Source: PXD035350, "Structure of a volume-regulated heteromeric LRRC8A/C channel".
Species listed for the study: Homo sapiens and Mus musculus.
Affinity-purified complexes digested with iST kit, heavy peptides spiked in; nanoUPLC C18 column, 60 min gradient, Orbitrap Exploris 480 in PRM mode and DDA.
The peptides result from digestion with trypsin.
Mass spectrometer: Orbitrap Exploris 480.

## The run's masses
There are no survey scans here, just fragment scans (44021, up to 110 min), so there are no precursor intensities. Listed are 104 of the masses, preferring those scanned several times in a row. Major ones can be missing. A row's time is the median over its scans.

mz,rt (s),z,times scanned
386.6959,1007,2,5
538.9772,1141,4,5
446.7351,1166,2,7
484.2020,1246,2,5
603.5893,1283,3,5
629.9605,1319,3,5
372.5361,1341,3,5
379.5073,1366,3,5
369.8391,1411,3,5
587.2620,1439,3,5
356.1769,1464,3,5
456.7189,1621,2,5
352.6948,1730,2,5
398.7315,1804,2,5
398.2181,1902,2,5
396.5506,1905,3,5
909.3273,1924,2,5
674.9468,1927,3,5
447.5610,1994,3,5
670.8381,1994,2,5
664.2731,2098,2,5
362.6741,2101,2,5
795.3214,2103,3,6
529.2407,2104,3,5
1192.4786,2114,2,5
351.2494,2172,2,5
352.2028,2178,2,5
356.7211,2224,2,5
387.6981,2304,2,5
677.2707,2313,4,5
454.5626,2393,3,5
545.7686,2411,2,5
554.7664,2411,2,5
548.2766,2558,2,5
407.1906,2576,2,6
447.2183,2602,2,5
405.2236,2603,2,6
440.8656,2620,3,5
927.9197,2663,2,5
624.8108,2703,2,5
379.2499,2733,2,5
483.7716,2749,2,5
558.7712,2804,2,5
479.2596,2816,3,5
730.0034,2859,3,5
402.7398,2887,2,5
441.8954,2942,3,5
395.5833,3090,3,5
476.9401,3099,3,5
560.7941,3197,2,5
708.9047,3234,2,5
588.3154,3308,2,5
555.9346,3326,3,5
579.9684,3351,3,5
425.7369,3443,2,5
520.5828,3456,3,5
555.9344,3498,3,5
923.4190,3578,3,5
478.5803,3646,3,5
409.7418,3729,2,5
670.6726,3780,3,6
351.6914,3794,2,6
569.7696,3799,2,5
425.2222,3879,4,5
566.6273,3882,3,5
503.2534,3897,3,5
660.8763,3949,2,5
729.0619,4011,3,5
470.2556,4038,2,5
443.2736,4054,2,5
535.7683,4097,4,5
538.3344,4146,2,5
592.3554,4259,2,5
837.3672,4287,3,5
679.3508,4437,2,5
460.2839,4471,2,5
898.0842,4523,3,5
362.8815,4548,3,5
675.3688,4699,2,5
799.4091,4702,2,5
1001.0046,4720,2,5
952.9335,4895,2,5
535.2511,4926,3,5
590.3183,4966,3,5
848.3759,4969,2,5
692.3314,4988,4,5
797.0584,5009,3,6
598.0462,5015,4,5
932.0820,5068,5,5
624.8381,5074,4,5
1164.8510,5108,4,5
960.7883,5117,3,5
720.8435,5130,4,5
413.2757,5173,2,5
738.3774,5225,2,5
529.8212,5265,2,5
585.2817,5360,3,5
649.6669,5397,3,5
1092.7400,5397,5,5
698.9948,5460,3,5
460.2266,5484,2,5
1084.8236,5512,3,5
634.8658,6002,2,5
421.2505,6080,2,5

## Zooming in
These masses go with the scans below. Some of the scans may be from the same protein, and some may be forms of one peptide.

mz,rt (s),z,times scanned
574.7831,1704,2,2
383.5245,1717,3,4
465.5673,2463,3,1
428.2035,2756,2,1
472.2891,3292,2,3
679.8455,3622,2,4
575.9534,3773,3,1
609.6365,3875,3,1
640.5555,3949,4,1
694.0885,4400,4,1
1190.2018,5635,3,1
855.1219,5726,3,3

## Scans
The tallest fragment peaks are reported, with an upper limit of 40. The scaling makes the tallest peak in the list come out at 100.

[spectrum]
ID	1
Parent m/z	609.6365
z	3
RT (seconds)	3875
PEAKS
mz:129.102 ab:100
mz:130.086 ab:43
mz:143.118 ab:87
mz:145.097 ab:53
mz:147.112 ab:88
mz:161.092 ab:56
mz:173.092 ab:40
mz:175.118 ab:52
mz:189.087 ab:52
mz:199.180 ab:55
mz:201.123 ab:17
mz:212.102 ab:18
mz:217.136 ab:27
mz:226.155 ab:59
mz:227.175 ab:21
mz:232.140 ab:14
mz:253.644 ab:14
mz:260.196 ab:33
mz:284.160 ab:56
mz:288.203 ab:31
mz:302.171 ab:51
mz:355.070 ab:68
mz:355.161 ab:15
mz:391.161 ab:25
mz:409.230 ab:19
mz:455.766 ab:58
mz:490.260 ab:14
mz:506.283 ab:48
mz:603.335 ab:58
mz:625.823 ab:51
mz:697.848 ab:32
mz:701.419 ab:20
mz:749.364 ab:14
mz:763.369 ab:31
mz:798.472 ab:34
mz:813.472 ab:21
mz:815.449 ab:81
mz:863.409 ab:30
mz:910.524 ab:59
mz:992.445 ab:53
Proposed peptides:
1. TSIMGSPNSHPSEELLK | good, 90%
Source protein: Serine/threonine-protein phosphatase 1 regulatory subunit 10 (PPP1R10, Q96QC0)
Assignments: 129.102 [y1-H2O]; 130.086 [y1-NH3]; 147.112 [y1]; 161.092 [a2]; 189.087 [b2]; 260.196 [y2]; 284.160 [b3-H2O]; 302.171 [b3]; 625.823 [y11++]; 697.848 [y13++]; 763.369 [y14++]; 815.449 [y7]

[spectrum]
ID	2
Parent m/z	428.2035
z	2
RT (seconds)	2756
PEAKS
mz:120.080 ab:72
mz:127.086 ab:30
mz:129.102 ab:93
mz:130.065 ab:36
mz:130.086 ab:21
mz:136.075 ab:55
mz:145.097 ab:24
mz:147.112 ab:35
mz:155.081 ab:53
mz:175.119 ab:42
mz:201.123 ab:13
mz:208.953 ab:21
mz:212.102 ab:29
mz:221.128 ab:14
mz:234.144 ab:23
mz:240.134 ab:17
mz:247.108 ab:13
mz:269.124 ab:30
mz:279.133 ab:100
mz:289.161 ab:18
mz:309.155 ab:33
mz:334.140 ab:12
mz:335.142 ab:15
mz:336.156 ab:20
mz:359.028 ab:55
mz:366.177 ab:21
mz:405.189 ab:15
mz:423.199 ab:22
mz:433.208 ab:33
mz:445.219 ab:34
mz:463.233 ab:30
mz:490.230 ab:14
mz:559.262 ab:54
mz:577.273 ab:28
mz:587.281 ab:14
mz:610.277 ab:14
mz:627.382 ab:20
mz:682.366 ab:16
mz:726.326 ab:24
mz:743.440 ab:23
Proposed peptides:
1. GGPGPGPGPY | firm, 99%
Source protein: Serine/threonine-protein phosphatase 1 regulatory subunit 10 (PPP1R10, Q96QC0)
Assignments: 136.075 [imm(Y)]; 212.102 [b3]; 269.124 [b4]; 279.133 [y2]; 309.155 [int(GPGP)]; 336.156 [y3]; 366.177 [b5]; 405.189 [b6-H2O]; 423.199 [b6]; 433.208 [y4]; 463.233 [int(PGPGPG)]; 490.230 [y5]; 559.262 [b8-H2O]; 577.273 [b8]; 587.281 [y6]

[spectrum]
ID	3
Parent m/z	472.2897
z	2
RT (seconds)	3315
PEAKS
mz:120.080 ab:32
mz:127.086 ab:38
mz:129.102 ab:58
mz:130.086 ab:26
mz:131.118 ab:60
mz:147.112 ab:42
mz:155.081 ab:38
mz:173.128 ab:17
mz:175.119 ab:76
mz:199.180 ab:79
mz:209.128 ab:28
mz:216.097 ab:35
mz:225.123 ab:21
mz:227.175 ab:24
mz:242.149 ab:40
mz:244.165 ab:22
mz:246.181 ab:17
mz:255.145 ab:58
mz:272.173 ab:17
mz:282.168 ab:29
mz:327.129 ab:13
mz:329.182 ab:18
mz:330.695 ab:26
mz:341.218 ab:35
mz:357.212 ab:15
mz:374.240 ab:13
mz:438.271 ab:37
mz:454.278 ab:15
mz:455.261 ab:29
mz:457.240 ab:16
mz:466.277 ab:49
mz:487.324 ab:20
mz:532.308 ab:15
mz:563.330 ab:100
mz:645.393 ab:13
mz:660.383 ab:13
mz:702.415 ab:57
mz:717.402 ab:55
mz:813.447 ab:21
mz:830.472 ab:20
Proposed peptides:
1. LLGPPPPPR | firm, 99%
Source protein: Serine/threonine-protein phosphatase 1 regulatory subunit 10 (PPP1R10, Q96QC0)
Assignments: 127.086 [int(GP-CO)]; 155.081 [int(GP)]; 175.119 [y1]; 199.180 [a2]; 227.175 [b2]; 255.145 [y2-NH3]; 272.173 [y2]; 282.168 [y5++]; 330.695 [y6++]; 466.277 [y4]; 563.330 [y5]; 660.383 [y6]; 717.402 [y7]

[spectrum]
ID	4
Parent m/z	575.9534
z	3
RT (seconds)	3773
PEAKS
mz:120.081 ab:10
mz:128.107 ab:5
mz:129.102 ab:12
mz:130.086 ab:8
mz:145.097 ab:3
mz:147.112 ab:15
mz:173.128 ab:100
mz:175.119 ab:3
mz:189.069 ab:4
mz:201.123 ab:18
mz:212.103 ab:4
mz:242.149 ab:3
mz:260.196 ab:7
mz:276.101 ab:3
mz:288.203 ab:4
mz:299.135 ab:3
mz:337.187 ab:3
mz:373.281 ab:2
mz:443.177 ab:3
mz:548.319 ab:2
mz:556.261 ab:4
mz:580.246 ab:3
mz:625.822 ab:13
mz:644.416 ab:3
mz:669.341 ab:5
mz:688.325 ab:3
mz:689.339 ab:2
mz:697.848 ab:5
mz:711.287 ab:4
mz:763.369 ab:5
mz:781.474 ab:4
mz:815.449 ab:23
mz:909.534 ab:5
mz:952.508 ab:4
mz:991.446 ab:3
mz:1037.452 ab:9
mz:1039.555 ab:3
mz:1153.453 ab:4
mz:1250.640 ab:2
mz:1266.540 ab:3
Relative to scan 1, this peptide measures about 101.05 Da lighter. The peaks in common include that scan's y1, y2, y7, y11++, y13++ and y14++. Shifted by that mass: that scan's b3 to 201.123 (b2 here).
Proposed peptides:
1. SIMGSPNSHPSEELLK | firm, 99%
Source protein: Serine/threonine-protein phosphatase 1 regulatory subunit 10 (PPP1R10, Q96QC0)
Assignments: 129.102 [y1-H2O]; 130.086 [y1-NH3]; 147.112 [y1]; 173.128 [a2]; 189.069 [int(MG)]; 201.123 [b2]; 212.103 [int(PN)]; 260.196 [y2]; 276.101 [int(MGS)]; 299.135 [int(SPN)]; 373.281 [y3]; 443.177 [int(PSEE)]; 556.261 [int(PSEEL)]; 625.822 [y11++]; 669.341 [y12++]; 689.339 [y13-NH3++]; 697.848 [y13++]; 763.369 [y14++]; 815.449 [y7]; 952.508 [y8]; 1250.640 [y11]

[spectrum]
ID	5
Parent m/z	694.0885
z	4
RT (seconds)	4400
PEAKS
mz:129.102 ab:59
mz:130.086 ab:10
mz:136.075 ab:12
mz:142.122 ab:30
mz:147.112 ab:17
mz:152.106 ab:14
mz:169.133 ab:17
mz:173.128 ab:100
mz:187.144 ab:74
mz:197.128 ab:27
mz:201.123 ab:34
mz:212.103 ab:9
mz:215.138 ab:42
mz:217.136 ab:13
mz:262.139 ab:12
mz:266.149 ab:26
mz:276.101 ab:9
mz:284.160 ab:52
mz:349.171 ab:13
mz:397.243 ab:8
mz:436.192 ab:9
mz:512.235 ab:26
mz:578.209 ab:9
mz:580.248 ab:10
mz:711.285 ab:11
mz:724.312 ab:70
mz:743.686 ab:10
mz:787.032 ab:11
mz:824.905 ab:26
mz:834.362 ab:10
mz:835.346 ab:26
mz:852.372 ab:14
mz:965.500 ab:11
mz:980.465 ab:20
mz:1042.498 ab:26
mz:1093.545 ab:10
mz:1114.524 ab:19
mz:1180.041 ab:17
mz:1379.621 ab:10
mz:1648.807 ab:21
Proposed peptides:
1. LTSIMGSPNSHPSEELLKQPDYSDK | firm, 99%
Source protein: Serine/threonine-protein phosphatase 1 regulatory subunit 10 (PPP1R10, Q96QC0)
Assignments: 129.102 [y1-H2O]; 130.086 [y1-NH3]; 136.075 [imm(Y)]; 147.112 [y1]; 173.128 [int(SI-CO)]; 187.144 [a2]; 197.128 [b2-H2O]; 201.123 [int(SI)]; 212.103 [int(PN)]; 215.138 [b2]; 262.139 [y2]; 276.101 [int(MGS)]; 284.160 [b3-H2O]; 349.171 [y3]; 397.243 [b4-H2O]; 436.192 [int(PNSH)]; 512.235 [y4]; 578.209 [int(PDYSD)]; 724.312 [y6]; 787.032 [y21+++]; 824.905 [y14++]; 834.362 [y7-H2O]; 835.346 [y7-NH3]; 852.372 [y7]; 980.465 [y8]; 1042.498 [y18++]; 1093.545 [y9]; 1114.524 [y20++]; 1180.041 [y21++]; 1648.807 [y14]

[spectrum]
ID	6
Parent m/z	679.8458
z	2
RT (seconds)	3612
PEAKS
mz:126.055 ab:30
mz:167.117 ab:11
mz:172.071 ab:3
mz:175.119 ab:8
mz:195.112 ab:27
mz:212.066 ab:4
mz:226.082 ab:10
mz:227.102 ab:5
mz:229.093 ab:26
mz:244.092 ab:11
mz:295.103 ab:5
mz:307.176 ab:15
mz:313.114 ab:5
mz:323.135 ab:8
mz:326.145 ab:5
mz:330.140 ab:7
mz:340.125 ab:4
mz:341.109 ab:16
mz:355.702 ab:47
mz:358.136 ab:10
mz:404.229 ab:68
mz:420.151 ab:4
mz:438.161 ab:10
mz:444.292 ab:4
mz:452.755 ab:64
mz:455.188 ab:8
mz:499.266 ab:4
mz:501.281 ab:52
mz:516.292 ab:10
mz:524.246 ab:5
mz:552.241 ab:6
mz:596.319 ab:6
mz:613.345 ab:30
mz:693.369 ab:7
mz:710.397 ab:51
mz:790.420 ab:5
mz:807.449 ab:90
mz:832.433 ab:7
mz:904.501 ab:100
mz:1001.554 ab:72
Proposed peptides:
1. GGNEPPPPPPPFR | firm, 99%
Source protein: Serine/threonine-protein phosphatase 1 regulatory subunit 10 (PPP1R10, Q96QC0)
Assignments: 167.117 [int(PP-CO)]; 172.071 [int(GN)]; 175.119 [y1]; 195.112 [int(PP)]; 212.066 [b3-NH3]; 226.082 [int(NE-H2O)]; 227.102 [int(EP)]; 229.093 [b3]; 244.092 [int(NE)]; 330.140 [a4]; 340.125 [b4-H2O]; 341.109 [b4-NH3]; 355.702 [y6++]; 358.136 [b4]; 404.229 [y7++]; 438.161 [b5-NH3]; 452.755 [y8++]; 455.188 [b5]; 499.266 [y4-NH3]; 501.281 [y9++]; 516.292 [y4]; 524.246 [a6]; 552.241 [b6]; 596.319 [y5-NH3]; 613.345 [y5]; 693.369 [y6-NH3]; 710.397 [y6]; 790.420 [y7-NH3]; 807.449 [y7]; 904.501 [y8]; 1001.554 [y9]

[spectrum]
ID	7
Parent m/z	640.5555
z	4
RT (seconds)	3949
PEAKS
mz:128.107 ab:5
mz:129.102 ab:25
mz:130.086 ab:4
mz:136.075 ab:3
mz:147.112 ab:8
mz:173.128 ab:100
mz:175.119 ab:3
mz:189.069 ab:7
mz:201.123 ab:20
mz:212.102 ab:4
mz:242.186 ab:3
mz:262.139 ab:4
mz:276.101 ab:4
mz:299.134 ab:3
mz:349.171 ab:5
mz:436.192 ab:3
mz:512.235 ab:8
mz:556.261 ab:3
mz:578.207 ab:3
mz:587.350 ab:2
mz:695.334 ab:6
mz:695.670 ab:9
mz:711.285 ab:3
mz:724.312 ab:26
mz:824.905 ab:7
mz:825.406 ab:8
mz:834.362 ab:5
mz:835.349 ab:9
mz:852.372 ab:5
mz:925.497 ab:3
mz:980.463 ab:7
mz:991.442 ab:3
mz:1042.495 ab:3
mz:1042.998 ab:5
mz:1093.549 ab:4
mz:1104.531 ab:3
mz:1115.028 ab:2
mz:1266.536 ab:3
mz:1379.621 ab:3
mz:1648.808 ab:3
Compared with scan 5, this peptide measures about 214.13 Da lighter. Shared peaks include scan 5's y4, y6, y7, y8, y9, y14, y14++ and y18++.
Proposed peptides:
1. SIMGSPNSHPSEELLKQPDYSDK | firm, 99%
Source protein: Serine/threonine-protein phosphatase 1 regulatory subunit 10 (PPP1R10, Q96QC0)
Assignments: 129.102 [y1-H2O]; 130.086 [y1-NH3]; 136.075 [imm(Y)]; 147.112 [y1]; 173.128 [a2]; 189.069 [int(MG)]; 201.123 [b2]; 212.102 [int(PN)]; 242.186 [int(LK)]; 262.139 [y2]; 276.101 [int(MGS)]; 299.134 [int(SPN)]; 349.171 [y3]; 436.192 [int(PNSH)]; 512.235 [y4]; 556.261 [int(PSEEL)]; 578.207 [int(PDYSD)]; 695.334 [y18+++]; 695.670 [y18+++ isotope]; 724.312 [y6]; 824.905 [y14++]; 825.406 [y14++ isotope]; 834.362 [y7-H2O]; 835.349 [y7-NH3]; 852.372 [y7]; 980.463 [y8]; 1042.495 [y18++]; 1042.998 [y18++ isotope]; 1093.549 [y9]; 1648.808 [y14]

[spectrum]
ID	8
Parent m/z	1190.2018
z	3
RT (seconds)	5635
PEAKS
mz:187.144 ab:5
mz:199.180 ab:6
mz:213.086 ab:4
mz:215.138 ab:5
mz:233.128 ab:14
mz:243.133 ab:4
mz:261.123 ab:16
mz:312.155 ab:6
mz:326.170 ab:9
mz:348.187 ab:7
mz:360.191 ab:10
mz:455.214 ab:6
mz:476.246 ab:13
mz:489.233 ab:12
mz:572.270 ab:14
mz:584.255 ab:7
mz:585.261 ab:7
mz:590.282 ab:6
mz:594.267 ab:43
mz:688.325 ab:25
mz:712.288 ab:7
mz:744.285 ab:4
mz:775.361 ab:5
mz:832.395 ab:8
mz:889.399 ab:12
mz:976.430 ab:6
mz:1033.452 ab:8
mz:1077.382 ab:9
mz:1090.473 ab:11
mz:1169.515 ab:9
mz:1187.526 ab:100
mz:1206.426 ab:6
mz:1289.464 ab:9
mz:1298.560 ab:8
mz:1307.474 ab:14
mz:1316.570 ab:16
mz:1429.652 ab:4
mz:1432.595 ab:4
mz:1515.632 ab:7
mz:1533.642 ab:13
Proposed peptides:
1. LIPLDEEC(+57.02)SMDETP(+15.99)YVETLEPGGSGGSPDGAGGSK as its M+1 isotope | fair, 80%
2. LIPLDEEC(+57.02)SM(+15.99)DETPYVETLEPGGSGGSPDGAGGSK as its M+1 isotope | speculative, 10%
The site of the modification is ambiguous.
Source protein: Serine/threonine-protein phosphatase 1 regulatory subunit 10 (PPP1R10, Q96QC0)
Assignments for the first candidate: 187.144 [int(TL-CO)]; 199.180 [a2]; 213.086 [int(PD)]; 215.138 [int(TL)]; 243.133 [int(LE)]; 326.170 [int(PLD)]; 348.187 [y4]; 455.214 [int(PLDE)]; 476.246 [y6]; 584.255 [int(PLDEE)]; 585.261 [y15-H2O++]; 594.267 [y15++]; 688.325 [y8]; 744.285 [int(PLDEEC(+57.02))]; 775.361 [y9]; 889.399 [y11]; 976.430 [y12]; 1033.452 [y13]; 1090.473 [y14]; 1169.515 [y15-H2O]; 1187.526 [y15]; 1298.560 [y16-H2O]; 1316.570 [y16]; 1429.652 [y17]; 1432.595 [b12]; 1515.632 [b13-H2O]; 1533.642 [b13]

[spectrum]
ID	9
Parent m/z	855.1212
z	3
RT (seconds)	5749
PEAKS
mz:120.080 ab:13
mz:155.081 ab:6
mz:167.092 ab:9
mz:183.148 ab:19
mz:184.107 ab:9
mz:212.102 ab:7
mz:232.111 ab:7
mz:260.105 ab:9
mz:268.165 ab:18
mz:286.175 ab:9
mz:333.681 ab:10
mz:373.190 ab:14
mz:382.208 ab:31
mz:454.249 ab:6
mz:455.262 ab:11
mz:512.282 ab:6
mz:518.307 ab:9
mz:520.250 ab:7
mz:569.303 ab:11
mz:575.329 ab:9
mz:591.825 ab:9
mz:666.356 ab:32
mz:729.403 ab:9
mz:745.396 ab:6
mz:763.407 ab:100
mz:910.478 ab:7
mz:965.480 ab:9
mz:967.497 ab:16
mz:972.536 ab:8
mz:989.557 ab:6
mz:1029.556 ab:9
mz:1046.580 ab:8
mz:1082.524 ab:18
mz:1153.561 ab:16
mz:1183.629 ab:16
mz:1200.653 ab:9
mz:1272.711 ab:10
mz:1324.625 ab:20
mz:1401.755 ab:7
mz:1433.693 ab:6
Proposed peptides:
1. QMLVPHGLLGPGPIAN(+0.98)GFPPGGPGGPK | firm, 99%
Source protein: Serine/threonine-protein phosphatase 1 regulatory subunit 10 (PPP1R10, Q96QC0)
Assignments: 120.080 [imm(F)]; 155.081 [int(GP)]; 212.102 [int(GPG)]; 232.111 [a2]; 260.105 [b2]; 268.165 [int(LGP)]; 333.681 [y8++]; 373.190 [b3]; 382.208 [y9++]; 454.249 [b4-H2O]; 455.262 [y5]; 512.282 [y6]; 518.307 [int(PHGLL)]; 575.329 [int(PHGLLG)]; 591.825 [b12-H2O++]; 666.356 [y8]; 763.407 [y9]; 910.478 [y10]; 967.497 [y11]; 972.536 [b9-NH3]; 989.557 [b9]; 1029.556 [b10-NH3]; 1046.580 [b10]; 1082.524 [y12]; 1153.561 [y13]; 1183.629 [b12-NH3]; 1200.653 [b12]

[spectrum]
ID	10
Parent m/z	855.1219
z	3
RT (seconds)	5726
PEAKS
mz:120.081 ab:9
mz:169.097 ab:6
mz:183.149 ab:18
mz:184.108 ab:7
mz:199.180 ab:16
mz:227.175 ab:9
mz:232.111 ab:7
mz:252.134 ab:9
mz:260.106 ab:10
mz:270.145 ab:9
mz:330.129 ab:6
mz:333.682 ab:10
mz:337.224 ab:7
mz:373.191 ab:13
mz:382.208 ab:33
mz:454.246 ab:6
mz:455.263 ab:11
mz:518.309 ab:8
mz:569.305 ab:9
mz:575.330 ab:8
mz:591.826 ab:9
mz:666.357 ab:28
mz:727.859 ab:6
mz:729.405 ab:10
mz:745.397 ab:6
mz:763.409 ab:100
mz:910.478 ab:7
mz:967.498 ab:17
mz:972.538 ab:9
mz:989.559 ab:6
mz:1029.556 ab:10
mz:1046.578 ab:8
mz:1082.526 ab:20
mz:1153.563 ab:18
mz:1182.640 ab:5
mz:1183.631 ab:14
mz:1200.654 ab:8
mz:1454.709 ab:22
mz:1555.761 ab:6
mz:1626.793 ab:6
The same precursor as scan 9 and at about the same time. Shared peaks include scan 9's y8, y8++, y9, y9++, y10, y11, y12 and y13.
Proposed peptides:
1. QMLVPHGLLGPGPIAN(+0.98)GFPPGGPGGPK | firm, 99%
Source protein: Serine/threonine-protein phosphatase 1 regulatory subunit 10 (PPP1R10, Q96QC0)
Assignments: 120.081 [imm(F)]; 199.180 [int(LL-CO)]; 227.175 [int(LL)]; 232.111 [a2]; 252.134 [int(PGP)]; 260.106 [b2]; 333.682 [y8++]; 373.191 [b3]; 382.208 [y9++]; 454.246 [b4-H2O]; 455.263 [y5]; 518.309 [int(PHGLL)]; 575.330 [int(PHGLLG)]; 591.826 [b12-H2O++]; 666.357 [y8]; 763.409 [y9]; 910.478 [y10]; 967.498 [y11]; 972.538 [b9-NH3]; 989.559 [b9]; 1029.556 [b10-NH3]; 1046.578 [b10]; 1082.526 [y12]; 1153.563 [y13]; 1182.640 [b12-H2O]; 1183.631 [b12-NH3]; 1200.654 [b12]

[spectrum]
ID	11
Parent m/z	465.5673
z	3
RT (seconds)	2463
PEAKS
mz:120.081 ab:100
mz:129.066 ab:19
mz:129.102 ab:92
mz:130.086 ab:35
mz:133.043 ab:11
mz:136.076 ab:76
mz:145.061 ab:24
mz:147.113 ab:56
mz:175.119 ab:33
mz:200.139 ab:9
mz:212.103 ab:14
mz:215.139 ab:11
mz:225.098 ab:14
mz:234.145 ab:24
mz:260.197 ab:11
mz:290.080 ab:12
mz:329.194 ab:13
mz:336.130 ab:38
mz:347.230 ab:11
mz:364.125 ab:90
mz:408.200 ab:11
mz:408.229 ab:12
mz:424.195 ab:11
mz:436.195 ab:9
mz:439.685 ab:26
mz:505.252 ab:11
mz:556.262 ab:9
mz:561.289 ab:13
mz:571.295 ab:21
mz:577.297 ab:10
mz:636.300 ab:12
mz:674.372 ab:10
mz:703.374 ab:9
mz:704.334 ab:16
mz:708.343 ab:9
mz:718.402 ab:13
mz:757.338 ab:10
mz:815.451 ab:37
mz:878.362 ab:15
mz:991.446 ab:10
Compared with scan 4, the neutral mass is about 331.16 Da lighter. Recurring here: scan 4's y1, y2 and y7.
Proposed peptides:
1. GSPNSHPSEELLK | firm, 99%
Source protein: Serine/threonine-protein phosphatase 1 regulatory subunit 10 (PPP1R10, Q96QC0)
Assignments: 129.102 [y1-H2O]; 130.086 [y1-NH3]; 145.061 [b2]; 147.113 [y1]; 260.197 [y2]; 408.229 [y7++]; 436.195 [int(PNSH)]; 556.262 [int(PSEEL)]; 577.297 [y10++]; 718.402 [y6]; 815.451 [y7]

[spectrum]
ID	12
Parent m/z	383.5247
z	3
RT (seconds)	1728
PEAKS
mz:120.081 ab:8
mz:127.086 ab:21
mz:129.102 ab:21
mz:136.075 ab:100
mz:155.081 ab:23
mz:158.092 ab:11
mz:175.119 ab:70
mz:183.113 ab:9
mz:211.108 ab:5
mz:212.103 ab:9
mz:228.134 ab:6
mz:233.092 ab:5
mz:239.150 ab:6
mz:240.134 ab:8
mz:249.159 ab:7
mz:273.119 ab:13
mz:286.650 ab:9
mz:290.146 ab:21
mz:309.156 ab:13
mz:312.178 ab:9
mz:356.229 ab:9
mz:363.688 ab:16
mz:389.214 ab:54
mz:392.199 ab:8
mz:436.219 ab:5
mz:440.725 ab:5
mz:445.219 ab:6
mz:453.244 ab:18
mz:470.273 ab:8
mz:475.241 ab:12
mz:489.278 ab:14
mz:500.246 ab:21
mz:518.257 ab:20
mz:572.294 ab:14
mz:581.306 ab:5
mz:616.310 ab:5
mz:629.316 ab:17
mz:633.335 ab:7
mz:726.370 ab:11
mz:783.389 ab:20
Compared with scan 2, this peptide measures about 293.16 Da heavier. The peaks in common include scan 2's b3. Moved by the same mass: scan 2's y2 to 572.294 (y4 here), y3 to 629.316 (y5 here), y4 to 726.370 (y6 here), y5 to 783.389 (y7 here).
Proposed peptides:
1. GGPGPGPGPYHR | firm, 99%
Source protein: Serine/threonine-protein phosphatase 1 regulatory subunit 10 (PPP1R10, Q96QC0)
Assignments: 127.086 [int(GP-CO)]; 136.075 [imm(Y)]; 155.081 [int(GP)]; 158.092 [y1-NH3]; 175.119 [y1]; 212.103 [b3]; 286.650 [y4++]; 309.156 [int(GPGP)]; 312.178 [y2]; 363.688 [y6++]; 392.199 [y7++]; 440.725 [y8++]; 475.241 [y3]; 572.294 [y4]; 629.316 [y5]; 726.370 [y6]; 783.389 [y7]
Probably co-isolated: KQVNYEVDR (3+, m/z 384.20): 290.146 [y2]; 356.229 [b3]; 389.214 [y3]; 470.273 [b4]; 518.257 [y4]; 633.335 [b5]

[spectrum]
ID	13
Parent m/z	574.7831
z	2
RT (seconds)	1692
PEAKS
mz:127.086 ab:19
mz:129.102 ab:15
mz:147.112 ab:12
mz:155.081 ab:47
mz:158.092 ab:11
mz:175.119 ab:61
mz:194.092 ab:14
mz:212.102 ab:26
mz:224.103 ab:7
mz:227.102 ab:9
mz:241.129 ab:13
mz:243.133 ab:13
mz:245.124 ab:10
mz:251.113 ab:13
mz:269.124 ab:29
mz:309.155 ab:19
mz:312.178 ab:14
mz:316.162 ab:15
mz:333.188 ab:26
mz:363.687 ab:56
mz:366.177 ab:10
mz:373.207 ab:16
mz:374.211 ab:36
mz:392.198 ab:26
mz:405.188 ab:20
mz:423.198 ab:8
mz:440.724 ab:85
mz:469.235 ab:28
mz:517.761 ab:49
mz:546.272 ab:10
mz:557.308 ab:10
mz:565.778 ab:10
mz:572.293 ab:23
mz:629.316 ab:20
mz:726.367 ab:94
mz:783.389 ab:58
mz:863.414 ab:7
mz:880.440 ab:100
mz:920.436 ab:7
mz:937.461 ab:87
The same neutral mass as scan 12, in a different charge state. Shared peaks include that scan's y2, y4, y5, y6, y6++, y7, y7++ and y8++.
Proposed peptides:
1. GGPGPGPGPYHR | firm, 99%
Source protein: Serine/threonine-protein phosphatase 1 regulatory subunit 10 (PPP1R10, Q96QC0)
Assignments: 127.086 [int(GP-CO)]; 155.081 [int(GP)]; 158.092 [y1-NH3]; 175.119 [y1]; 194.092 [b3-H2O]; 212.102 [b3]; 241.129 [a4]; 251.113 [b4-H2O]; 269.124 [b4]; 309.155 [int(GPGP)]; 312.178 [y2]; 363.687 [y6++]; 366.177 [b5]; 392.198 [y7++]; 405.188 [b6-H2O]; 423.198 [b6]; 440.724 [y8++]; 469.235 [y9++]; 517.761 [y10++]; 546.272 [y11++]; 565.778 [parent-H2O++]; 572.293 [y4]; 629.316 [y5]; 726.367 [y6]; 783.389 [y7]; 863.414 [y8-NH3]; 880.440 [y8]; 920.436 [y9-NH3]; 937.461 [y9]

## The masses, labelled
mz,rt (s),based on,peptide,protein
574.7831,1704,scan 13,GGPGPGPGPYHR,PPP1R10
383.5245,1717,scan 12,GGPGPGPGPYHR,PPP1R10
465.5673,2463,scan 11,GSPNSHPSEELLK,PPP1R10
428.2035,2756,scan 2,GGPGPGPGPY,PPP1R10
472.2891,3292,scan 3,LLGPPPPPR,PPP1R10
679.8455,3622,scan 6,GGNEPPPPPPPFR,PPP1R10
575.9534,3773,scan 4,SIMGSPNSHPSEELLK,PPP1R10
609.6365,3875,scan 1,TSIMGSPNSHPSEELLK,PPP1R10
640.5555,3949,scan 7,SIMGSPNSHPSEELLKQPDYSDK,PPP1R10
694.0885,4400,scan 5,LTSIMGSPNSHPSEELLKQPDYSDK,PPP1R10
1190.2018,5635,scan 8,LIPLDEEC(+57.02)SMDETP(+15.99)YVETLEPGGSGGSPDGAGGSK as its M+1 isotope (site uncertain),PPP1R10
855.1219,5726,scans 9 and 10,QMLVPHGLLGPGPIAN(+0.98)GFPPGGPGGPK,PPP1R10

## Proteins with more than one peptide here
- Scans 1, 2, 3, 4, 5, 6, 7, 8, 9, 10, 11, 12 and 13: 11 peptides of Serine/threonine-protein phosphatase 1 regulatory subunit 10 (PPP1R10, Q96QC0). These scans cover residues 519-553, 585-609, 612-638, 666-674, 694-705 and 711-723 of its 940 residues.